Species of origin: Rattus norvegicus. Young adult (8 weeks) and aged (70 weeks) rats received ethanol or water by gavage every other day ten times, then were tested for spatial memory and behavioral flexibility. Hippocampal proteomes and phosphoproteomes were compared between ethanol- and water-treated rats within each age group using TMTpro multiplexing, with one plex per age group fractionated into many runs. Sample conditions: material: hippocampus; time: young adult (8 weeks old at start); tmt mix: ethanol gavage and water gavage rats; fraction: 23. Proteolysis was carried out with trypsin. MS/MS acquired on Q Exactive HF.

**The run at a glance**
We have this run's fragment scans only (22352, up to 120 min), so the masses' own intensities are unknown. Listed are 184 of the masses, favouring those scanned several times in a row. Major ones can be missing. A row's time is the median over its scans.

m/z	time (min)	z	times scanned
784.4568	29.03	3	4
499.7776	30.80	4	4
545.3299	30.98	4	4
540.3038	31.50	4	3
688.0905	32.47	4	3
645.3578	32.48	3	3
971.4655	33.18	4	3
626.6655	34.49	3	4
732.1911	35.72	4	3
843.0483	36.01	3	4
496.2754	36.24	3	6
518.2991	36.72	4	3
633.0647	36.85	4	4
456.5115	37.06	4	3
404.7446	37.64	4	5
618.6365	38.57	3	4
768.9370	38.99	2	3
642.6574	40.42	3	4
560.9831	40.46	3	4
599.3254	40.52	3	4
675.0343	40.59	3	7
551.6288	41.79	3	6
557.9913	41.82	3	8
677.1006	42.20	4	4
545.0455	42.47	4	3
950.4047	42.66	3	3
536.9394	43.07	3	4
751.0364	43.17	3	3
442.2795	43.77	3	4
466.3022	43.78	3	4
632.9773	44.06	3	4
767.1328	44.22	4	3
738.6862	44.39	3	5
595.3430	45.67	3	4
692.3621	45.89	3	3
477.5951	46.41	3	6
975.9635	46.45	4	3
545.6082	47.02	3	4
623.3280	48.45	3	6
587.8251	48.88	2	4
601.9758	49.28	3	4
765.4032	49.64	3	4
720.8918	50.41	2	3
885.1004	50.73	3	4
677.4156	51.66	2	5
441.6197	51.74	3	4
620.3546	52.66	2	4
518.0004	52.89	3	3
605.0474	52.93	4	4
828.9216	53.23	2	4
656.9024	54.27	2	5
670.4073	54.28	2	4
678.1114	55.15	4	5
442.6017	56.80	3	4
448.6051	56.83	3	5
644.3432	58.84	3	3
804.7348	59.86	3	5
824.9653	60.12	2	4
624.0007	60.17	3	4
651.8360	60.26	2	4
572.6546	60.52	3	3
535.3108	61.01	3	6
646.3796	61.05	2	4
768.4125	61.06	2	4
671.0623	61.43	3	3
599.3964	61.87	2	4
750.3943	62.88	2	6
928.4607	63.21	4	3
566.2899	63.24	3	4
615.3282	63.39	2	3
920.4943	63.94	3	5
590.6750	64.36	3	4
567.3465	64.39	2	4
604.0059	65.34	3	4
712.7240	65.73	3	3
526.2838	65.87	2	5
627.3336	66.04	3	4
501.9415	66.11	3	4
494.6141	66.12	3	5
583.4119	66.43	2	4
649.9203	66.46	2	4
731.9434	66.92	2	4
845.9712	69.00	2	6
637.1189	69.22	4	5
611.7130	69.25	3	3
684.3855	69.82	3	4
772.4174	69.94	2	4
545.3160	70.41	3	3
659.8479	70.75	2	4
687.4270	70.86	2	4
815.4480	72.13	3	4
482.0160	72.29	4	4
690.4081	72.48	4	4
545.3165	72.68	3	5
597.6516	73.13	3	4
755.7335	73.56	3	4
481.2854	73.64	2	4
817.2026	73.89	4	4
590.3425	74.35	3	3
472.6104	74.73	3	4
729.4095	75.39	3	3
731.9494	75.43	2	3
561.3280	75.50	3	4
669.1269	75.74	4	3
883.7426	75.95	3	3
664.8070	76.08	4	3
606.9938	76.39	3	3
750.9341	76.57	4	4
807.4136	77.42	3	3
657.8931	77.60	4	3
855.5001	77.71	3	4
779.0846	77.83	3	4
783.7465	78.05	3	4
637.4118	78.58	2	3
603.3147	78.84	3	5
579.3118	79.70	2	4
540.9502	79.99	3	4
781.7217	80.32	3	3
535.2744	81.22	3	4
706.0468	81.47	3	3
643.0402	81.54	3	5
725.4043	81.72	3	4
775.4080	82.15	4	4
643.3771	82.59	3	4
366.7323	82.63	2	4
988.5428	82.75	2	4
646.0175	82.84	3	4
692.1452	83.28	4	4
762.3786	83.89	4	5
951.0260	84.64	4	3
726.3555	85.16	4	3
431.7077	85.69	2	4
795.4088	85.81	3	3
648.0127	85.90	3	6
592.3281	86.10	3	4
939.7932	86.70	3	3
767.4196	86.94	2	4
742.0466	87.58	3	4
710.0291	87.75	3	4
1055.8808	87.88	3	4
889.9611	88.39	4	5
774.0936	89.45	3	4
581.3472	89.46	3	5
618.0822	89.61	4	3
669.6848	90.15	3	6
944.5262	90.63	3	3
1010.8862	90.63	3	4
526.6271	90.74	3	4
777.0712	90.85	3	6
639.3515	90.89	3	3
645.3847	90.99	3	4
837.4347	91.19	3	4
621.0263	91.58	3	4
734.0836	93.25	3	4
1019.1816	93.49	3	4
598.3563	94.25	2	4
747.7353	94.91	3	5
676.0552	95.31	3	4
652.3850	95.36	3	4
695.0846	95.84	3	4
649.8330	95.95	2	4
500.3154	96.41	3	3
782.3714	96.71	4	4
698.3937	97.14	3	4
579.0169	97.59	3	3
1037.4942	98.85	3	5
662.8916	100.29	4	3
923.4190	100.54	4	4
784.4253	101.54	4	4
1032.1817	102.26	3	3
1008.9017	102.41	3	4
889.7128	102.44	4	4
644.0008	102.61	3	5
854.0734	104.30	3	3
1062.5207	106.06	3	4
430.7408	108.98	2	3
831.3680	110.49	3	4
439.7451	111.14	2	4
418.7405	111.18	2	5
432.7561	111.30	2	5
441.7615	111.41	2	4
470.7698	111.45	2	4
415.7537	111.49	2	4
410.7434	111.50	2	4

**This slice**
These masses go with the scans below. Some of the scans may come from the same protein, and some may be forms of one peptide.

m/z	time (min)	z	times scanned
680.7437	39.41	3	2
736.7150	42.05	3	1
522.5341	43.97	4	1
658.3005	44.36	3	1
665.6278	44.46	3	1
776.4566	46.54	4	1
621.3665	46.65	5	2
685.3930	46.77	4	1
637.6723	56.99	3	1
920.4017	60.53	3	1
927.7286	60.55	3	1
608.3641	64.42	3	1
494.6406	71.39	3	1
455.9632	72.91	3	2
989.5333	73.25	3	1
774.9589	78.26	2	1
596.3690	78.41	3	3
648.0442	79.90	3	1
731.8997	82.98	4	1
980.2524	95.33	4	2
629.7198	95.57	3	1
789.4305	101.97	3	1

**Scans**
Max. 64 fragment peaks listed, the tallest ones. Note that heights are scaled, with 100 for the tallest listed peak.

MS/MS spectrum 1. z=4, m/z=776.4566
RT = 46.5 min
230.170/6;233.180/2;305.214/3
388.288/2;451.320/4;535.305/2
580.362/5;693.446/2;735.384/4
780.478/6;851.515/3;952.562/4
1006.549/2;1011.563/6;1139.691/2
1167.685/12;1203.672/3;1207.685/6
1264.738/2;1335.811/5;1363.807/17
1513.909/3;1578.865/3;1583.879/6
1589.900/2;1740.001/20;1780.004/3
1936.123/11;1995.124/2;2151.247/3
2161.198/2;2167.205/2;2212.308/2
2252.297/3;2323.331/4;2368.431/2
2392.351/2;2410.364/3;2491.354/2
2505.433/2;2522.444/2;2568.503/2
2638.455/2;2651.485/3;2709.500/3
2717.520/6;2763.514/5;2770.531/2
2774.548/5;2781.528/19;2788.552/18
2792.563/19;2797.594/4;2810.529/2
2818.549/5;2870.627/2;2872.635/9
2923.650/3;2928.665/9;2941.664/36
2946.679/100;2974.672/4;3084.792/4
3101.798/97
What each peak is:
m/z 451.320: y1
m/z 580.362: y2
m/z 693.446: y3
m/z 780.478: y4
m/z 851.515: y5
m/z 952.562: y6
m/z 1513.909: y8
m/z 1740.001: y10
m/z 1936.123: y12
m/z 2368.431: y13
m/z 2568.503: y15
m/z 535.305: b2
m/z 735.384: b4
m/z 1167.685: b5
m/z 1264.738: b6
m/z 1363.807: b7
m/z 1589.900: b9
m/z 2151.247: b11
m/z 2252.297: b12
m/z 2323.331: b13
m/z 2410.364: b14
m/z 2392.351: b14-18
m/z 2505.433: b15-18
m/z 1139.691: a5
m/z 1335.811: a7
m/z 305.214: tag ion
Possible identities:
* [TMTpro]-TEAEK[TMTpro]PVPEK[TMTpro]ETASIEK[TMTpro] [confident, 99%]
From: Protein piccolo (Pclo, Q9JKS6)

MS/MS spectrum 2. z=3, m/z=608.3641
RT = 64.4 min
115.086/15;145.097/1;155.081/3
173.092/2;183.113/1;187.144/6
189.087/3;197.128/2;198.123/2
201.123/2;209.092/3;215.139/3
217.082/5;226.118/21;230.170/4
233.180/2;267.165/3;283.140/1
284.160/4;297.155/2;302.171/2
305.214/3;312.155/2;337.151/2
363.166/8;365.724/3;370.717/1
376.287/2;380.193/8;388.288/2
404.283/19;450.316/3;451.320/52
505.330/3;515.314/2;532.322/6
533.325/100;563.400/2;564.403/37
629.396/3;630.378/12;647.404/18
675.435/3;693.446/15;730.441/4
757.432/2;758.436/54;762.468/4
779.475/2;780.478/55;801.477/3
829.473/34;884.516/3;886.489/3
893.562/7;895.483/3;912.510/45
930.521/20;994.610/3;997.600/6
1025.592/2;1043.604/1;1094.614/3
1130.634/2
What each peak is:
m/z 451.320: y1
m/z 564.403: y2
m/z 693.446: y3
m/z 780.478: y4
m/z 893.562: y5
m/z 994.610: y6
m/z 404.283: b1
m/z 533.325: b2
m/z 630.378: b3
m/z 758.436: b4
m/z 829.473: b5
m/z 930.521: b6
m/z 1043.604: b7
m/z 1130.634: b8
m/z 675.435: y3-18
m/z 762.468: y4-18
m/z 515.314: b2-18
m/z 912.510: b6-18
m/z 1025.592: b7-18
m/z 376.287: a1
m/z 505.330: a2
m/z 730.441: a4
m/z 801.477: a5
m/z 145.097: int. AT-28
m/z 155.081: int. AT-18
m/z 173.092: int. AT
m/z 183.113: int. IS-18
m/z 187.144: int. TI-28
m/z 189.087: int. SE-28
m/z 197.128: int. TI-18
m/z 198.123: int. PQ-28
m/z 201.123: int. IS
m/z 215.139: int. TI
m/z 217.082: int. SE
m/z 226.118: int. PQ
m/z 284.160: int. TIS-18
m/z 297.155: int. PQA
m/z 302.171: int. TIS
m/z 305.214: tag ion
Possible identities:
* [TMTpro]-VEPQATISEIK[TMTpro] [confident, 99%]
From: Very-long-chain enoyl-CoA reductase (Tecr, Q64232)

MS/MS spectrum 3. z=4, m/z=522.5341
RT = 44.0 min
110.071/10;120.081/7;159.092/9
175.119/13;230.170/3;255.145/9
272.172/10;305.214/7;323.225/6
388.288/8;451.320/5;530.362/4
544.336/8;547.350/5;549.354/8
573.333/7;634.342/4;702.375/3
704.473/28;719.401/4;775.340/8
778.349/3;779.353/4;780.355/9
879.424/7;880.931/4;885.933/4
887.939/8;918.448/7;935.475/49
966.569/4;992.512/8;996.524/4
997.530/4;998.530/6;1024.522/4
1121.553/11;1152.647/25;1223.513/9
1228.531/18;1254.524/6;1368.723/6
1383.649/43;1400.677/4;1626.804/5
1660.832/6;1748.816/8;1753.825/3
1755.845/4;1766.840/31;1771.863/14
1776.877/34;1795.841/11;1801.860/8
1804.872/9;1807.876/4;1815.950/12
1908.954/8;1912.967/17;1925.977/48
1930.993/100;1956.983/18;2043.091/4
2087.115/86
What each peak is:
m/z 175.119: y1
m/z 272.172: y2
m/z 704.473: y3
m/z 966.569: y5
m/z 1152.647: y6
m/z 634.342: y7^2
m/z 1368.723: y8
m/z 1626.804: y10
m/z 719.401: b3
m/z 935.475: b5
m/z 1121.553: b6
m/z 1383.649: b8
m/z 1815.950: b9
m/z 255.145: y2-17
m/z 573.333: b2-17
m/z 702.375: b3-17
m/z 918.448: b5-17
m/z 2087.115: prec
m/z 120.081: imm. F
m/z 159.092: imm. W
m/z 305.214: tag ion
Possible identities:
* [TMTpro]-REETDWFDK[TMTpro]PR [confident, 99%]
From: Protein piccolo (Pclo, Q9JKS6)

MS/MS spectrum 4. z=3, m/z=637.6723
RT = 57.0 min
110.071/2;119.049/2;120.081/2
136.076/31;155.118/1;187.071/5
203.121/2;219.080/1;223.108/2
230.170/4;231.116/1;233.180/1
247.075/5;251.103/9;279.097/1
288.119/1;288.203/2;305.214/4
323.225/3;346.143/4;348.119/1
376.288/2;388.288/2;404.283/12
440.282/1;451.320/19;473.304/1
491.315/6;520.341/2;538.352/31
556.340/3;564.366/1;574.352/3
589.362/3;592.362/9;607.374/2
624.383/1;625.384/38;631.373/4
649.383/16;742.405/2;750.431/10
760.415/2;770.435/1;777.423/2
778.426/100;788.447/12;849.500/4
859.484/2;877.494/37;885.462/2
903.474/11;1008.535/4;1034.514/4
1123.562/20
What each peak is:
m/z 451.320: y1
m/z 538.352: y2
m/z 625.384: y3
m/z 788.447: y4
m/z 903.474: y5
m/z 1034.514: y6
m/z 404.283: b1
m/z 491.315: b2
m/z 592.362: b3
m/z 649.383: b4
m/z 778.426: b5
m/z 877.494: b6
m/z 1008.535: b7
m/z 1123.562: b8
m/z 520.341: y2-18
m/z 607.374: y3-18
m/z 770.435: y4-18
m/z 885.462: y5-18
m/z 473.304: b2-18
m/z 574.352: b3-18
m/z 631.373: b4-18
m/z 760.415: b5-18
m/z 859.484: b6-18
m/z 376.288: a1
m/z 564.366: a3
m/z 750.431: a5
m/z 849.500: a6
m/z 187.071: int. GE
m/z 203.121: int. VM-28
m/z 219.080: int. MD-28
m/z 223.108: int. YS-28
m/z 231.116: int. VM
m/z 247.075: int. MD
m/z 251.103: int. YS
m/z 279.097: int. DY
m/z 288.119: int. TGE
m/z 346.143: int. VMD
m/z 136.076: imm. Y
m/z 305.214: tag ion
Possible identities:
* [TMTpro]-VSTGEVMDYSSK[TMTpro] [confident, 99%]
From: Protein piccolo (Pclo, Q9JKS6)

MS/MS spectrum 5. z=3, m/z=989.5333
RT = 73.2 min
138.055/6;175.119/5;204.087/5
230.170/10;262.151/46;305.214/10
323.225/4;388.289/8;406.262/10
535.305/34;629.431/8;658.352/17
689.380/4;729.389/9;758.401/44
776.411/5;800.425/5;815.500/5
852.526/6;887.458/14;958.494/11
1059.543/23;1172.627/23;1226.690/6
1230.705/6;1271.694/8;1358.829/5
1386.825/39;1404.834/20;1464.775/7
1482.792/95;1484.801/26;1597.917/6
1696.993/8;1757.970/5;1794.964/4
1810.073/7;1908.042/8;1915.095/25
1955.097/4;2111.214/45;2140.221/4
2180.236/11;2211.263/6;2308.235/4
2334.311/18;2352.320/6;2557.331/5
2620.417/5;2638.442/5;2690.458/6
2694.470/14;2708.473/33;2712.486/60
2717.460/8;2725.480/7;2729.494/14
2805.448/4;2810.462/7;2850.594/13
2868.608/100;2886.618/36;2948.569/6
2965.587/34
What each peak is: -
Possible identities: unknown

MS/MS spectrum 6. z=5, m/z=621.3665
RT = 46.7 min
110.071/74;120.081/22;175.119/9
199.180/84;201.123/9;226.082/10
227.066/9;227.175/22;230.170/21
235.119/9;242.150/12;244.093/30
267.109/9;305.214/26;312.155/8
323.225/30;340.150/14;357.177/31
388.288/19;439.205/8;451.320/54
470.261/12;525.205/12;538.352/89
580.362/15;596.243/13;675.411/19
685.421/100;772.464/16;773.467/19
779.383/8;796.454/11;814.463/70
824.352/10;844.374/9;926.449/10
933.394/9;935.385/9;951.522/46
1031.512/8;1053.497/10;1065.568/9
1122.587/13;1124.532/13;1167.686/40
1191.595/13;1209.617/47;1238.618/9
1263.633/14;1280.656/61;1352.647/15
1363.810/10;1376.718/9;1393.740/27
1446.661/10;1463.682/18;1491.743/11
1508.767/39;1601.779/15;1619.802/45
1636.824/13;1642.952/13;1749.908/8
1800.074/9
The same neutral mass as scan 1, in a different charge state and at about the same time. Recurring here: scan 1's b5, b7, y1 and y2.
What each peak is:
m/z 451.320: y1
m/z 580.362: y2
m/z 1642.952: y9
m/z 1167.686: b5
m/z 1363.810: b7
m/z 305.214: tag ion
Possible identities:
* [TMTpro]-TEAEK[TMTpro]PVPEK[TMTpro]ETASIEK[TMTpro] [fairly confident, 90%]
From: Protein piccolo (Pclo, Q9JKS6)

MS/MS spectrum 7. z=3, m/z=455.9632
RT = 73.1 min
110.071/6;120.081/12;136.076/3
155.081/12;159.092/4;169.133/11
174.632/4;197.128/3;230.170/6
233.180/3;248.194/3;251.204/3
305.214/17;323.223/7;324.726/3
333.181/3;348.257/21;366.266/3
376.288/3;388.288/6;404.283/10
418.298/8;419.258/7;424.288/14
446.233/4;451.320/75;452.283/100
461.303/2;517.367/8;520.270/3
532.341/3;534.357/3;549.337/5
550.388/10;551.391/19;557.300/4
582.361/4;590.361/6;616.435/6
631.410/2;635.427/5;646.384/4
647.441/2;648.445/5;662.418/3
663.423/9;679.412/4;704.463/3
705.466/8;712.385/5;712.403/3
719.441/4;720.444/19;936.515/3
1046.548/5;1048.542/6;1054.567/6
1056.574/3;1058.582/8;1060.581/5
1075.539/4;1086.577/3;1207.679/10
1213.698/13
What each peak is:
m/z 451.320: y1
m/z 550.388: y2
m/z 647.441: y3
m/z 704.463: y4
m/z 452.283: b1
m/z 549.337: b2
m/z 662.418: b3
m/z 719.441: b4
m/z 424.288: a1
m/z 155.081: int. GP
m/z 169.133: int. PV-28
m/z 197.128: int. PV
m/z 120.081: imm. F
m/z 305.214: tag ion
Possible identities:
* [TMTpro]-FPLGPVK[TMTpro] [confident, 99%]
From: Protein piccolo (Pclo, Q9JKS6)

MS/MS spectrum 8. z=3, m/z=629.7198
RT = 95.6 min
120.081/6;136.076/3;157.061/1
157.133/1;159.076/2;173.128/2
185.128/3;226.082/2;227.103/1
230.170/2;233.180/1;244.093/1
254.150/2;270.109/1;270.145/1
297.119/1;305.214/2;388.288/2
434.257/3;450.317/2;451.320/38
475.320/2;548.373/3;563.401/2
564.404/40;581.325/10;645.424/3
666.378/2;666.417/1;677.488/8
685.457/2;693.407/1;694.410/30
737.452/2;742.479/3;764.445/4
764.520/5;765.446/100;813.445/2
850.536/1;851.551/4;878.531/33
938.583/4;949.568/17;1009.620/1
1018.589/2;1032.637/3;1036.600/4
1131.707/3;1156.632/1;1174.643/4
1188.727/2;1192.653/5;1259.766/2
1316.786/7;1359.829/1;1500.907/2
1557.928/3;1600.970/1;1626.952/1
What each peak is:
m/z 451.320: y1
m/z 564.404: y2
m/z 677.488: y3
m/z 764.520: y4
m/z 851.551: y5
m/z 938.583: y6
m/z 1009.620: y7
m/z 434.257: b1
m/z 581.325: b2
m/z 694.410: b3
m/z 765.446: b4
m/z 878.531: b5
m/z 949.568: b6
m/z 1036.600: b7
m/z 1018.589: b7-18
m/z 1192.653: b9-18
m/z 666.417: a3
m/z 737.452: a4
m/z 850.536: a5
m/z 157.133: int. LA-28
m/z 159.076: int. AS
m/z 185.128: int. LA
m/z 120.081: imm. F
m/z 305.214: tag ion
Possible identities:
* [TMTpro]-EFLALASSSLLK[TMTpro] [confident, 99%]
From: Nck-associated protein 1 (Nckap1, P55161)

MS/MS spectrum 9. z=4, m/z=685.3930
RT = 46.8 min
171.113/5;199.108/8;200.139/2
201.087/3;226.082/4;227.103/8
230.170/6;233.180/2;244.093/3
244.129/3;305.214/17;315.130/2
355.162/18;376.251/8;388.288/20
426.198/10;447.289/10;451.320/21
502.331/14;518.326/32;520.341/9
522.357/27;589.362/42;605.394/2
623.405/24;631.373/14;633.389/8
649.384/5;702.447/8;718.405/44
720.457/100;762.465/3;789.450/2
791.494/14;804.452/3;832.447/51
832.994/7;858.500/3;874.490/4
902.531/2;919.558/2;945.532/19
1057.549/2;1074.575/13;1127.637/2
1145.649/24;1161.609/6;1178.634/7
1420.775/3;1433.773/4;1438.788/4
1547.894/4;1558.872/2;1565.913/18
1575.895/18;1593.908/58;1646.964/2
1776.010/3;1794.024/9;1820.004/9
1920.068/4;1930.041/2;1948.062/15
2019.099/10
What each peak is:
m/z 451.320: y1
m/z 522.357: y2
m/z 623.405: y3
m/z 720.457: y4
m/z 791.494: y5
m/z 919.558: y6
m/z 1145.649: y8
m/z 832.994: y10^2
m/z 1794.024: y11
m/z 376.251: b1
m/z 447.289: b2
m/z 518.326: b3
m/z 589.362: b4
m/z 718.405: b5
m/z 832.447: b6
m/z 945.532: b7
m/z 1074.575: b8
m/z 1161.609: b9
m/z 1593.908: b10
m/z 1820.004: b12
m/z 1948.062: b13
m/z 2019.099: b14
m/z 605.394: y3-18
m/z 702.447: y4-18
m/z 902.531: y6-17
m/z 1127.637: y8-18
m/z 1646.964: y10-18
m/z 1776.010: y11-18
m/z 1057.549: b8-17
m/z 1575.895: b10-18
m/z 1930.041: b13-18
m/z 804.452: a6
m/z 1565.913: a10
m/z 1920.068: a13
m/z 171.113: int. PT-28
m/z 199.108: int. PT
m/z 201.087: int. AE
m/z 226.082: int. EN-18
m/z 227.103: int. PE
m/z 244.093: int. EN
m/z 315.130: int. AEN
m/z 355.162: int. PEQ
m/z 426.198: int. PEQA
m/z 502.331: int. SK[TMTpro]-18
m/z 520.341: int. SK[TMTpro]
m/z 631.373: int. ESK[TMTpro]-18
m/z 649.384: int. ESK[TMTpro]
m/z 762.465: int. LESK[TMTpro]
m/z 305.214: tag ion
Possible identities:
* [TMTpro]-AAAAENLESK[TMTpro]PEQAPTAK[TMTpro] [confident, 99%]
From: Protein piccolo (Pclo, Q9JKS6)

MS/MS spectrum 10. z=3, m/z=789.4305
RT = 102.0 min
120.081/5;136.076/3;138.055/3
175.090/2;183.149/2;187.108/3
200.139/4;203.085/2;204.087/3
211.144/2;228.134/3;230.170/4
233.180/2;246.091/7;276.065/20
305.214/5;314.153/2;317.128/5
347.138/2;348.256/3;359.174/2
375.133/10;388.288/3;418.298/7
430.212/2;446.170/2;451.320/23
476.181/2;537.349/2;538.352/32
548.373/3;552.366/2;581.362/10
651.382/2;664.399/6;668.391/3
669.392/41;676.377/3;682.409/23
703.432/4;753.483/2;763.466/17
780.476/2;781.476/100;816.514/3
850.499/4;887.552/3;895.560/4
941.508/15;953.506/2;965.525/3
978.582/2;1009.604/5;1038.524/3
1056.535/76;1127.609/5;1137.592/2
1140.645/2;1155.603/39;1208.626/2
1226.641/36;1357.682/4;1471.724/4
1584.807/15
What each peak is:
m/z 451.320: y1
m/z 538.352: y2
m/z 669.392: y3
m/z 895.560: y5
m/z 1009.604: y6
m/z 1140.645: y7
m/z 418.298: b1
m/z 581.362: b2
m/z 682.409: b3
m/z 781.476: b4
m/z 941.508: b5
m/z 1056.535: b6
m/z 1155.603: b7
m/z 1226.641: b8
m/z 1357.682: b9
m/z 1471.724: b10
m/z 1584.807: b11
m/z 651.382: y3-18
m/z 664.399: b3-18
m/z 763.466: b4-18
m/z 1038.524: b6-18
m/z 1137.592: b7-18
m/z 1208.626: b8-18
m/z 753.483: a4
m/z 1127.609: a7
m/z 175.090: int. AM-28
m/z 200.139: int. NI-28
m/z 203.085: int. AM
m/z 228.134: int. NI
m/z 246.091: int. MN
m/z 276.065: int. C[Carbamidomethyl]D
m/z 317.128: int. AMN
m/z 359.174: int. MNI
m/z 375.133: int. VC[Carbamidomethyl]D
m/z 430.212: int. AMNI
m/z 446.170: int. C[Carbamidomethyl]DVA
m/z 476.181: int. TVC[Carbamidomethyl]D
m/z 136.076: imm. Y
m/z 305.214: tag ion
Possible identities:
* [TMTpro]-LYTVC[Carbamidomethyl]DVAMNIIMSK[TMTpro] [confident, 99%]
From: Sister chromatid cohesion protein PDS5 homolog B (Pds5b, Q6TRW4)

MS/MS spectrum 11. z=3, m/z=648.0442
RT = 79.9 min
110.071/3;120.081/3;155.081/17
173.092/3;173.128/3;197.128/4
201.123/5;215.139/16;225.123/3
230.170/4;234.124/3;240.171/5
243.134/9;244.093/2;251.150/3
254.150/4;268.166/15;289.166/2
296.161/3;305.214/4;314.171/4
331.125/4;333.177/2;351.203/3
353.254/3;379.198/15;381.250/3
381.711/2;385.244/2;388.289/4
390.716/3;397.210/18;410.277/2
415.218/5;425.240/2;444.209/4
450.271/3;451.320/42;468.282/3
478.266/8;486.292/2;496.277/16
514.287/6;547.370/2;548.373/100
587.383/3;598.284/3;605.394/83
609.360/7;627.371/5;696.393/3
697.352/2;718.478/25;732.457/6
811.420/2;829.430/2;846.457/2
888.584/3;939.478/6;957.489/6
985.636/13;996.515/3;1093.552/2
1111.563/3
What each peak is:
m/z 451.320: y1
m/z 548.373: y2
m/z 605.394: y3
m/z 718.478: y4
m/z 888.584: y6
m/z 985.636: y7
m/z 243.134: b2
m/z 314.171: b3
m/z 415.218: b4
m/z 514.287: b5
m/z 627.371: b6
m/z 829.430: b8
m/z 957.489: b9
m/z 1111.563: b11
m/z 587.383: y3-18
m/z 225.123: b2-18
m/z 296.161: b3-18
m/z 397.210: b4-18
m/z 496.277: b5-18
m/z 609.360: b6-18
m/z 696.393: b7-18
m/z 811.420: b8-18
m/z 939.478: b9-18
m/z 1093.552: b11-18
m/z 215.139: a2
m/z 486.292: a5
m/z 155.081: int. PG
m/z 173.092: int. AT
m/z 173.128: int. TV-28
m/z 201.123: int. TV
m/z 244.093: int. DQ
m/z 268.166: int. PGL
m/z 331.125: int. SDQ
m/z 381.250: int. PGLL
m/z 385.244: int. LATV
m/z 444.209: int. LSDQ
m/z 305.214: tag ion
Possible identities:
* ELATVLSDQPGLLGPK[TMTpro] [confident, 99%]
From: Nck-associated protein 1 (Nckap1, P55161)

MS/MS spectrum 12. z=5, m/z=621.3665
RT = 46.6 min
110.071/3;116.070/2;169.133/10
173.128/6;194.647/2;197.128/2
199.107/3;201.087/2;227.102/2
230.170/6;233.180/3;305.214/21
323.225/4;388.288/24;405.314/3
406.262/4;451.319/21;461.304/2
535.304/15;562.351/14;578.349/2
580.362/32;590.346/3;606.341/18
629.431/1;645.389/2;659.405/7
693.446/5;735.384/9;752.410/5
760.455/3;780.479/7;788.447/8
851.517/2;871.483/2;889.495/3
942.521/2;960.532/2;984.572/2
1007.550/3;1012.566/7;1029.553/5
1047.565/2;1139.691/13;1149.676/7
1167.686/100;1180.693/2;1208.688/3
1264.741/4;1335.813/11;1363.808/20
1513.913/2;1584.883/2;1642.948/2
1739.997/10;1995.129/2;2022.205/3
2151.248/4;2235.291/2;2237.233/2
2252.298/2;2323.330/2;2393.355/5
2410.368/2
Same precursor as scan 6 and at about the same time. Shared peaks include that scan's b5, b7, y1, y2 and y9.
What each peak is:
m/z 451.319: y1
m/z 580.362: y2
m/z 693.446: y3
m/z 780.479: y4
m/z 851.517: y5
m/z 1513.913: y8
m/z 1642.948: y9
m/z 1739.997: y10
m/z 406.262: b1
m/z 535.304: b2
m/z 606.341: b3
m/z 735.384: b4
m/z 1167.686: b5
m/z 1264.741: b6
m/z 1363.808: b7
m/z 2022.205: b10
m/z 2151.248: b11
m/z 2252.298: b12
m/z 2323.330: b13
m/z 2410.368: b14
m/z 562.351: y2-18
m/z 1149.676: b5-18
m/z 2393.355: b14-17
m/z 578.349: a3
m/z 1139.691: a5
m/z 1335.813: a7
m/z 169.133: int. PV-28
m/z 197.128: int. PV
m/z 199.107: int. PE-28
m/z 201.087: int. EA
m/z 227.102: int. PE
m/z 629.431: int. K[TMTpro]PV
m/z 659.405: int. EK[TMTpro]P
m/z 788.447: int. PEK[TMTpro]E
m/z 889.495: int. PEK[TMTpro]ET
m/z 960.532: int. PEK[TMTpro]ETA
m/z 984.572: int. PVPEK[TMTpro]E
m/z 305.214: tag ion
Possible identities:
* [TMTpro]-TEAEK[TMTpro]PVPEK[TMTpro]ETASIEK[TMTpro] [confident, 99%]
From: Protein piccolo (Pclo, Q9JKS6)

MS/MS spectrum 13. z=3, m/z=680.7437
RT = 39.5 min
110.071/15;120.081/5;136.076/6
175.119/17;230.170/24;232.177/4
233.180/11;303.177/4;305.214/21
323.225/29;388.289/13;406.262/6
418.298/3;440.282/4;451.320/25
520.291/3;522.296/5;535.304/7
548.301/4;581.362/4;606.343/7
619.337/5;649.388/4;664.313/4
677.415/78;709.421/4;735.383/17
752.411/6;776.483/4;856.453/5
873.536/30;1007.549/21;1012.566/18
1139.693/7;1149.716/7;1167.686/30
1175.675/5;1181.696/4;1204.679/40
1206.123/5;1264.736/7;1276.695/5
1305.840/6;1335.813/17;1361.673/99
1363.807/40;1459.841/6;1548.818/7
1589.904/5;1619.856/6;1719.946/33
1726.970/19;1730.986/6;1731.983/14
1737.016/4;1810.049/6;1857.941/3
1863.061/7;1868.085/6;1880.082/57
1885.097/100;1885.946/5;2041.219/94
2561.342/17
Compared with scan 6, the neutral mass is about 1062.59 Da lighter. Shared peaks include scan 6's b5, b7 and y1.
What each peak is:
m/z 451.320: y1
m/z 677.415: y3
m/z 776.483: y4
m/z 873.536: y5
m/z 1305.840: y6
m/z 406.262: b1
m/z 535.304: b2
m/z 606.343: b3
m/z 735.383: b4
m/z 1167.686: b5
m/z 1264.736: b6
m/z 1363.807: b7
m/z 1589.904: b9
m/z 1139.693: a5
m/z 1335.813: a7
m/z 305.214: tag ion
Possible identities:
* [TMTpro]-TEAEK[TMTpro]PVPEK[TMTpro] [confident, 99%]
From: Protein piccolo (Pclo, Q9JKS6)

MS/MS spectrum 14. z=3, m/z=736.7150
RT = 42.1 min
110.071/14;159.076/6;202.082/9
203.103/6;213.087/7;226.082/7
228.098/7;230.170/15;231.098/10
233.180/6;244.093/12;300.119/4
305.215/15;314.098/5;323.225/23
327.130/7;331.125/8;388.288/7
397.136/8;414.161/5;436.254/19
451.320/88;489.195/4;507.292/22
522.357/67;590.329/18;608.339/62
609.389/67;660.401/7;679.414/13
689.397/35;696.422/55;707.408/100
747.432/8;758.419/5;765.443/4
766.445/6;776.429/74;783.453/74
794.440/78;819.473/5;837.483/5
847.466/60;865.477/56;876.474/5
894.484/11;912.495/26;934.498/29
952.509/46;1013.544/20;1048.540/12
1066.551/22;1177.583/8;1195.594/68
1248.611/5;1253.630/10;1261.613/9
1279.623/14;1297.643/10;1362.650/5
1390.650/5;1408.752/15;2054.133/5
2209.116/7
What each peak is:
m/z 451.320: y1
m/z 522.357: y2
m/z 609.389: y3
m/z 696.422: y4
m/z 783.453: y5
m/z 912.495: y6
m/z 1013.544: y7
m/z 436.254: b1
m/z 507.292: b2
m/z 608.339: b3
m/z 707.408: b4
m/z 794.440: b5
m/z 865.477: b6
m/z 952.509: b7
m/z 1066.551: b8
m/z 1195.594: b9
m/z 765.443: y5-18
m/z 894.484: y6-18
m/z 590.329: b3-18
m/z 689.397: b4-18
m/z 776.429: b5-18
m/z 847.466: b6-18
m/z 934.498: b7-18
m/z 1048.540: b8-18
m/z 1177.583: b9-18
m/z 1279.623: b10-17
m/z 679.414: a4
m/z 766.445: a5
m/z 837.483: a6
m/z 159.076: int. SA
m/z 202.082: int. SN
m/z 203.103: int. ET-28
m/z 213.087: int. ET-18
m/z 226.082: int. NE-18
m/z 231.098: int. ET
m/z 244.093: int. NE
m/z 331.125: int. SNE
m/z 305.215: tag ion
Possible identities:
* [TMTpro]-MATVSASNETESSSAK[TMTpro] [confident, 99%]
From: A-kinase anchoring protein 17A (Akap17a, F1MAF2)

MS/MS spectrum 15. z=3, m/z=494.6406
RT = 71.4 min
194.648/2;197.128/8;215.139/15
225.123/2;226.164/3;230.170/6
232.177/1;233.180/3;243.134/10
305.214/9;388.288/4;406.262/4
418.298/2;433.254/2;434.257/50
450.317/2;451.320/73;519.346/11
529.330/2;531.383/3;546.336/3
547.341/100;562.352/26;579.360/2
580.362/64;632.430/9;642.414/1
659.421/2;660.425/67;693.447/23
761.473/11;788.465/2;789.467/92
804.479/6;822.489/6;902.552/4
What each peak is:
m/z 451.320: y1
m/z 226.164: y1^2
m/z 580.362: y2
m/z 693.447: y3
m/z 822.489: y4
m/z 434.257: b1
m/z 547.341: b2
m/z 660.425: b3
m/z 789.467: b4
m/z 902.552: b5
m/z 562.352: y2-18
m/z 804.479: y4-18
m/z 529.330: b2-18
m/z 642.414: b3-18
m/z 406.262: a1
m/z 519.346: a2
m/z 632.430: a3
m/z 761.473: a4
m/z 215.139: int. LE-28
m/z 225.123: int. LE-18
m/z 243.134: int. LE
m/z 305.214: tag ion
Possible identities:
* [TMTpro]-ELLELEK[TMTpro] [confident, 98%]
From: Protein piccolo (Pclo, Q9JKS6)

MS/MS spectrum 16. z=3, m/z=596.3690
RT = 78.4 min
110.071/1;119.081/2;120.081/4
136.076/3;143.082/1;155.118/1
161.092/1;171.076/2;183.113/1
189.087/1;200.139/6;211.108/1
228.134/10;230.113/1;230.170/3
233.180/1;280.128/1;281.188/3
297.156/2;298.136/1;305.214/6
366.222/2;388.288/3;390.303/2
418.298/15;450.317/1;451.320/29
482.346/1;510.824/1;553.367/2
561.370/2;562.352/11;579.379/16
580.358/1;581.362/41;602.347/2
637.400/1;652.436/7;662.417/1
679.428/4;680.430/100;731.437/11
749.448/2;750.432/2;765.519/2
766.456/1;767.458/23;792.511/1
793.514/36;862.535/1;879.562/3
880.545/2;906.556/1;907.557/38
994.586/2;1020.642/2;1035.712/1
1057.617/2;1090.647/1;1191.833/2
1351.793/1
What each peak is:
m/z 451.320: y1
m/z 579.379: y2
m/z 767.458: y4
m/z 880.545: y5
m/z 994.586: y6
m/z 418.298: b1
m/z 581.362: b2
m/z 680.430: b3
m/z 793.514: b4
m/z 907.557: b5
m/z 1020.642: b6
m/z 561.370: y2-18
m/z 562.352: y2-17
m/z 749.448: y4-18
m/z 750.432: y4-17
m/z 862.535: y5-18
m/z 1351.793: y9-18
m/z 662.417: b3-18
m/z 1090.647: b7-17
m/z 390.303: a1
m/z 553.367: a2
m/z 652.436: a3
m/z 765.519: a4
m/z 879.562: a5
m/z 161.092: int. ST-28
m/z 171.076: int. ST-18
m/z 189.087: int. ST
m/z 200.139: int. IN-28
m/z 228.134: int. IN
m/z 230.113: int. TQ
m/z 136.076: imm. Y
m/z 305.214: tag ion
Possible identities:
* [TMTpro]-LYVINISTQK[TMTpro] [confident, 99%]
From: Protein piccolo (Pclo, Q9JKS6)

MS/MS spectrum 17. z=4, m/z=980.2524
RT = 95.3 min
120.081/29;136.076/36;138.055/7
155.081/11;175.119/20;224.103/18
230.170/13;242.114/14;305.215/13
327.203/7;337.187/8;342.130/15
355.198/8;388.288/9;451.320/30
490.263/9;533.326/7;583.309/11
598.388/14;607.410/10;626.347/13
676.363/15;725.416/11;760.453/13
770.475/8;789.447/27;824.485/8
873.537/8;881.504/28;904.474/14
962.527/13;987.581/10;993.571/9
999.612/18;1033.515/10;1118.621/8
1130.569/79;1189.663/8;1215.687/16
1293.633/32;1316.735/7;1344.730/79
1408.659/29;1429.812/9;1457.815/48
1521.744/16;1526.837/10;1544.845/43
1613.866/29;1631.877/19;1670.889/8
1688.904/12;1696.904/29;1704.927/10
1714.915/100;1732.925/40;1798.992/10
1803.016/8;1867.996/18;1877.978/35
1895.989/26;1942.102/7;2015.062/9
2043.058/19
What each peak is:
m/z 175.119: y1
m/z 490.263: y4
m/z 676.363: y6
m/z 789.447: y7
m/z 904.474: y8
m/z 1033.515: y9
m/z 1130.569: y10
m/z 1293.633: y11
m/z 1408.659: y12
m/z 1521.744: y13
m/z 999.612: b3
m/z 1215.687: b5
m/z 1344.730: b6
m/z 1457.815: b7
m/z 1544.845: b8
m/z 1631.877: b9
m/z 1732.925: b10
m/z 1895.989: b11
m/z 2043.058: b12
m/z 1526.837: b8-18
m/z 1613.866: b9-18
m/z 1714.915: b10-18
m/z 1877.978: b11-18
m/z 1316.735: a6
m/z 1429.812: a7
m/z 1704.927: a10
m/z 1867.996: a11
m/z 2015.062: a12
m/z 155.081: int. PG
m/z 224.103: int. PGS-18
m/z 242.114: int. PGS
m/z 342.130: int. PED
m/z 355.198: int. PGSI
m/z 583.309: int. PGSIID
m/z 120.081: imm. F
m/z 136.076: imm. Y
m/z 305.215: tag ion
Possible identities:
* [TMTpro]-FK[TMTpro]DSEEISSTYFPGSIIDYPEDISVSLDR [confident, 99%]
From: Protein piccolo (Pclo, Q9JKS6)

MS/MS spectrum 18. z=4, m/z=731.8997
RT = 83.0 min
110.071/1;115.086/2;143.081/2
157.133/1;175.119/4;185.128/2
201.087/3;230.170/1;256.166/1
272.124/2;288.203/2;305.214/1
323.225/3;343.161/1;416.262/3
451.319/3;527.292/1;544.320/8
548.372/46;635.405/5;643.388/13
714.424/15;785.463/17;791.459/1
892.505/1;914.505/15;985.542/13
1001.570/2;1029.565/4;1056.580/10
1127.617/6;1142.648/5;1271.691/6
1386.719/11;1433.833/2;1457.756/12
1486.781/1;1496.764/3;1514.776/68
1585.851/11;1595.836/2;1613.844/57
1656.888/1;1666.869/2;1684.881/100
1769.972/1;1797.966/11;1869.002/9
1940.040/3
What each peak is:
m/z 175.119: y1
m/z 288.203: y2
m/z 416.262: y3
m/z 544.320: y4
m/z 643.388: y5
m/z 714.424: y6
m/z 785.463: y7
m/z 914.505: y8
m/z 985.542: y9
m/z 1056.580: y10
m/z 1127.617: y11
m/z 791.459: b5
m/z 892.505: b6
m/z 1029.565: b7
m/z 1142.648: b8
m/z 1271.691: b9
m/z 1386.719: b10
m/z 1457.756: b11
m/z 1514.776: b12
m/z 1613.844: b13
m/z 1684.881: b14
m/z 1797.966: b15
m/z 1869.002: b16
m/z 1940.040: b17
m/z 527.292: y4-17
m/z 1496.764: b12-18
m/z 1595.836: b13-18
m/z 1666.869: b14-18
m/z 1001.570: a7
m/z 1486.781: a12
m/z 1585.851: a13
m/z 1656.888: a14
m/z 1769.972: a15
m/z 115.086: int. AA-28
m/z 143.081: int. AA
m/z 157.133: int. AI-28
m/z 185.128: int. AI
m/z 201.087: int. AE
m/z 256.166: int. AIA
m/z 272.124: int. AAE
m/z 343.161: int. DAGV
m/z 110.071: imm. H
m/z 305.214: tag ion
Possible identities:
* [TMTpro]-TSVAQTHLEDAGVAIAAAEAAVQQLR [confident, 99%]
From: Protein piccolo (Pclo, Q9JKS6)

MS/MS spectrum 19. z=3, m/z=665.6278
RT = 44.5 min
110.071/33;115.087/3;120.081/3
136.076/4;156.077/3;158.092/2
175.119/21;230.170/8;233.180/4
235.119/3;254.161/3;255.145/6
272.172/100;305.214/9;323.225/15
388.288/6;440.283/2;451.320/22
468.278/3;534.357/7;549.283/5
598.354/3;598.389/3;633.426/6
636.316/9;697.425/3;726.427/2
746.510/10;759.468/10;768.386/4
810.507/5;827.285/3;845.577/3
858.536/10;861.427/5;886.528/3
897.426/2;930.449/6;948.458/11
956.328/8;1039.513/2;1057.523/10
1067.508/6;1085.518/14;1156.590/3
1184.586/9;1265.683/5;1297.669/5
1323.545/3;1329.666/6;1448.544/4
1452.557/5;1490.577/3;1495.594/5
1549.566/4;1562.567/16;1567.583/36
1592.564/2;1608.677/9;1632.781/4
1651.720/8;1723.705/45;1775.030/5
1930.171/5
What each peak is:
m/z 175.119: y1
m/z 272.172: y2
m/z 768.386: b4
m/z 897.426: b5
m/z 1323.545: b9
m/z 1608.677: b12
m/z 1723.705: b13
m/z 158.092: y1-17
m/z 254.161: y2-18
m/z 255.145: y2-17
m/z 136.076: imm. Y
m/z 305.214: tag ion
Possible identities:
* [TMTpro]-GQYDEMGESVADDPR, carrying a sodium ion in place of a proton (+21.982 Da) at an undetermined site [tentative, 40%]
From: Protein piccolo (Pclo, Q9JKS6), if the peptide is right

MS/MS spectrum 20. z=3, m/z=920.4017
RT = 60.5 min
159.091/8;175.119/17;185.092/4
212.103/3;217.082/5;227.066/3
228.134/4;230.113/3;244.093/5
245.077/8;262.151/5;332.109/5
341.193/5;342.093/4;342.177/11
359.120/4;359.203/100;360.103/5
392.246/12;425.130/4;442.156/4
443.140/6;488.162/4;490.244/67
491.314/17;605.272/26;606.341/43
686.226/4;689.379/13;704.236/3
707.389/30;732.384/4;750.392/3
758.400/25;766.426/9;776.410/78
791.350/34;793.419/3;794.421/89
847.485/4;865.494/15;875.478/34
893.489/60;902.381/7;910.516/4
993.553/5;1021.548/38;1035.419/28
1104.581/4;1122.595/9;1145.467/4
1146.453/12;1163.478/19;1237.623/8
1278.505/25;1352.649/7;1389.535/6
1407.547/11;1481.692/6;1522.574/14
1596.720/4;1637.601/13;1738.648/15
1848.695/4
What each peak is:
m/z 175.119: y1
m/z 262.151: y2
m/z 359.203: y3
m/z 490.244: y4
m/z 605.272: y5
m/z 791.350: y6
m/z 1035.419: y8
m/z 1163.478: y9
m/z 1278.505: y10
m/z 1407.547: y11
m/z 1522.574: y12
m/z 1637.601: y13
m/z 1738.648: y14
m/z 392.246: b1
m/z 491.314: b2
m/z 606.341: b3
m/z 707.389: b4
m/z 794.421: b5
m/z 893.489: b6
m/z 1021.548: b7
m/z 1122.595: b8
m/z 1237.623: b9
m/z 1352.649: b10
m/z 1481.692: b11
m/z 1596.720: b12
m/z 341.193: y3-18
m/z 342.177: y3-17
m/z 902.381: y7-18
m/z 1145.467: y9-18
m/z 1146.453: y9-17
m/z 1389.535: y11-18
m/z 1848.695: y15-18
m/z 689.379: b4-18
m/z 776.410: b5-18
m/z 875.478: b6-18
m/z 1104.581: b8-18
m/z 766.426: a5
m/z 865.494: a6
m/z 993.553: a7
m/z 185.092: int. PS
m/z 212.103: int. QT-18
m/z 217.082: int. DT
m/z 227.066: int. DE-18
m/z 228.134: int. VQ
m/z 230.113: int. QT
m/z 244.093: int. DQ
m/z 245.077: int. DE
m/z 332.109: int. TDD
m/z 342.093: int. DDE-18
m/z 359.120: int. DQD
m/z 360.103: int. DDE
m/z 488.162: int. DEDQ
m/z 159.091: imm. W
Possible identities:
* [TMTpro]-SVDTSVQTDDEDQDEWDMPSR [confident, 99%]
From: Protein piccolo (Pclo, Q9JKS6)

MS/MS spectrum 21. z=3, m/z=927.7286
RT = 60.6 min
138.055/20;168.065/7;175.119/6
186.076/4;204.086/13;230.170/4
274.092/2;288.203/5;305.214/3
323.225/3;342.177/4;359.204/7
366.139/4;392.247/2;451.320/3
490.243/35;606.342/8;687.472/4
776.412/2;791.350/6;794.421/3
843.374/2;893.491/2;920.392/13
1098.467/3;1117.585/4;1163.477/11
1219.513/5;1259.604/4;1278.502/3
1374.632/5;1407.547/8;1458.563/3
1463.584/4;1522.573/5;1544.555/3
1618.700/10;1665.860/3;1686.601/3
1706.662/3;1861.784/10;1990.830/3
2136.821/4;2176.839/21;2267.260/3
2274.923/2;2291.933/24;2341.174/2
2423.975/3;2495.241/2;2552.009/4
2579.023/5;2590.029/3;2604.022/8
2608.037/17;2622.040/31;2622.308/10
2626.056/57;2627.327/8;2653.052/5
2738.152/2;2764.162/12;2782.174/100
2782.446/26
Against scan 20, the neutral mass is about 21.98 Da heavier. Shared peaks include scan 20's y1, y3, y4, y6, y9, y10, y11 and y12. Moved by the same mass: scan 20's b9 to 1259.604, b10 to 1374.632, b12 to 1618.700.
What each peak is:
m/z 175.119: y1
m/z 359.204: y3
m/z 490.243: y4
m/z 791.350: y6
m/z 920.392: y7
m/z 1163.477: y9
m/z 1278.502: y10
m/z 1407.547: y11
m/z 1522.573: y12
m/z 392.247: b1
m/z 606.342: b3
m/z 794.421: b5
m/z 893.491: b6
m/z 1259.604: b9
m/z 1374.632: b10
m/z 1618.700: b12
m/z 1861.784: b14
m/z 1990.830: b15
m/z 2291.933: b17
m/z 342.177: y3-17
m/z 776.412: b5-18
m/z 2274.923: b17-17
m/z 2590.029: b20-17
m/z 305.214: tag ion
Possible identities:
* [TMTpro]-SVDTSVQTDDEDQDEWDMPSR with a sodium ion in place of a proton (+21.982 Da); the site is not settled [fairly confident, 90%]
From: Protein piccolo (Pclo, Q9JKS6)

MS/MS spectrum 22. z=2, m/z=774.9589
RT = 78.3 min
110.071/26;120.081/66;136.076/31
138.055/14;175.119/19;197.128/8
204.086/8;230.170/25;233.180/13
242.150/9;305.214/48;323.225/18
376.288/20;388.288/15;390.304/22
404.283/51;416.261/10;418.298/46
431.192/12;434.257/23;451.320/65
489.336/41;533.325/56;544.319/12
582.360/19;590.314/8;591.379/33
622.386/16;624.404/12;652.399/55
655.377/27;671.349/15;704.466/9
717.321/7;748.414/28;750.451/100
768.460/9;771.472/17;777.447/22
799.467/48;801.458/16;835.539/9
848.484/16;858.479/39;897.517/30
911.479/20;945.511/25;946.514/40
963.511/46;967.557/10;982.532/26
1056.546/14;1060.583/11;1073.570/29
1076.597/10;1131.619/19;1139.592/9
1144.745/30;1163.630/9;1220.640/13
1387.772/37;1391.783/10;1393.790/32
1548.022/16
What each peak is:
m/z 451.320: y1
m/z 582.360: y2
m/z 750.451: y4
m/z 897.517: y5
m/z 1060.583: y6
m/z 1131.619: y7
m/z 418.298: b1
m/z 489.336: b2
m/z 652.399: b3
m/z 799.467: b4
m/z 967.557: b6
m/z 390.304: a1
m/z 624.404: a3
m/z 771.472: a4
m/z 120.081: imm. F
m/z 136.076: imm. Y
m/z 305.214: tag ion
Possible identities:
* [TMTpro]-IAYFPAMK[TMTpro] [confident, 99%]
From: Nck-associated protein 1 (Nckap1, P55161)

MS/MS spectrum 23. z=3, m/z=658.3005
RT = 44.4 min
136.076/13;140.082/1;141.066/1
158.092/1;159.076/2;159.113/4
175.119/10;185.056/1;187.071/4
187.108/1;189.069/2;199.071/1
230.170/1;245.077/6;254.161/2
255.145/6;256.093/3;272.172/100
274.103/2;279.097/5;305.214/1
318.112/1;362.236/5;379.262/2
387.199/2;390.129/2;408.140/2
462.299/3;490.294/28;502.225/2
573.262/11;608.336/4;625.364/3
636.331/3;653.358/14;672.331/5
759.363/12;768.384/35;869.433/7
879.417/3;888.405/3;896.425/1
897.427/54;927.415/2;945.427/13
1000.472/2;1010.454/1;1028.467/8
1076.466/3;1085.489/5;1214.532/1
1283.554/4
What each peak is:
m/z 175.119: y1
m/z 272.172: y2
m/z 387.199: y3
m/z 502.225: y4
m/z 573.262: y5
m/z 672.331: y6
m/z 759.363: y7
m/z 888.405: y8
m/z 945.427: y9
m/z 1076.466: y10
m/z 362.236: b1
m/z 490.294: b2
m/z 653.358: b3
m/z 768.384: b4
m/z 897.427: b5
m/z 1028.467: b6
m/z 1085.489: b7
m/z 1214.532: b8
m/z 158.092: y1-17
m/z 254.161: y2-18
m/z 255.145: y2-17
m/z 927.415: y9-18
m/z 636.331: b3-17
m/z 879.417: b5-18
m/z 1010.454: b6-18
m/z 1283.554: b9-18
m/z 462.299: a2
m/z 625.364: a3
m/z 869.433: a5
m/z 1000.472: a6
m/z 159.076: int. GE-28
m/z 159.113: int. SV-28
m/z 187.071: int. GE
m/z 187.108: int. SV
m/z 189.069: int. MG
m/z 245.077: int. DE
m/z 256.093: int. GES-18
m/z 274.103: int. GES
m/z 279.097: int. YD
m/z 318.112: int. EMG
m/z 390.129: int. YDE-18
m/z 408.140: int. YDE
m/z 136.076: imm. Y
m/z 305.214: tag ion
Possible identities:
* [TMTpro]-GQYDEMGESVADDPR [confident, 99%]
From: Protein piccolo (Pclo, Q9JKS6)

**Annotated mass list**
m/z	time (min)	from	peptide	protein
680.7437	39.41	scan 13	[TMTpro]-TEAEK[TMTpro]PVPEK[TMTpro]	Pclo
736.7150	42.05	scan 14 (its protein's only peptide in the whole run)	[TMTpro]-MATVSASNETESSSAK[TMTpro]	Akap17a (rests on one peptide)
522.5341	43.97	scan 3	[TMTpro]-REETDWFDK[TMTpro]PR	Pclo
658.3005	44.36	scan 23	[TMTpro]-GQYDEMGESVADDPR	Pclo
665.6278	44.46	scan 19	[TMTpro]-GQYDEMGESVADDPR, carrying a sodium ion in place of a proton (+21.982 Da) at an undetermined site (only a guess)	Pclo, if the peptide is right
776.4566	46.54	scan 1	[TMTpro]-TEAEK[TMTpro]PVPEK[TMTpro]ETASIEK[TMTpro]	Pclo
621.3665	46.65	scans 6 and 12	[TMTpro]-TEAEK[TMTpro]PVPEK[TMTpro]ETASIEK[TMTpro]	Pclo
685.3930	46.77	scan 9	[TMTpro]-AAAAENLESK[TMTpro]PEQAPTAK[TMTpro]	Pclo
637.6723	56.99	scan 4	[TMTpro]-VSTGEVMDYSSK[TMTpro]	Pclo
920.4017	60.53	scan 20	[TMTpro]-SVDTSVQTDDEDQDEWDMPSR	Pclo
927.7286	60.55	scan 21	[TMTpro]-SVDTSVQTDDEDQDEWDMPSR with a sodium ion in place of a proton (+21.982 Da); the site is not settled	Pclo
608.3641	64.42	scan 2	[TMTpro]-VEPQATISEIK[TMTpro]	Tecr
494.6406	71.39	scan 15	[TMTpro]-ELLELEK[TMTpro]	Pclo
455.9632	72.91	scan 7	[TMTpro]-FPLGPVK[TMTpro]	Pclo
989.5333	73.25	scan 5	unassigned	-
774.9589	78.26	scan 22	[TMTpro]-IAYFPAMK[TMTpro]	Nckap1
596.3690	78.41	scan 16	[TMTpro]-LYVINISTQK[TMTpro]	Pclo
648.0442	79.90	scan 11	ELATVLSDQPGLLGPK[TMTpro]	Nckap1
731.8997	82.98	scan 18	[TMTpro]-TSVAQTHLEDAGVAIAAAEAAVQQLR	Pclo
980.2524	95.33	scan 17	[TMTpro]-FK[TMTpro]DSEEISSTYFPGSIIDYPEDISVSLDR	Pclo
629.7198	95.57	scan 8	[TMTpro]-EFLALASSSLLK[TMTpro]	Nckap1
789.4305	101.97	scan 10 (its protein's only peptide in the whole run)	[TMTpro]-LYTVC[Carbamidomethyl]DVAMNIIMSK[TMTpro]	Pds5b (rests on one peptide)

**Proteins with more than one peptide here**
- Scans 1, 3, 4, 6, 7, 9, 12, 13, 15, 16, 17, 18, 20, 21 and 23: 12 peptides of Protein piccolo (Pclo, Q9JKS6). These scans cover residues 339-345, 953-970, 1116-1132, 2167-2195, 2975-2986, 3164-3170, 3366-3380, 3412-3432, 4385-4395, 4847-4872 and 4996-5005 of its 5085 residues. Scan 19 may belong here too.
- Scans 8, 11 and 22: 3 peptides of Nck-associated protein 1 (Nckap1, P55161). These scans cover residues 352-367, 805-812 and 1057-1068 of its 1128 residues.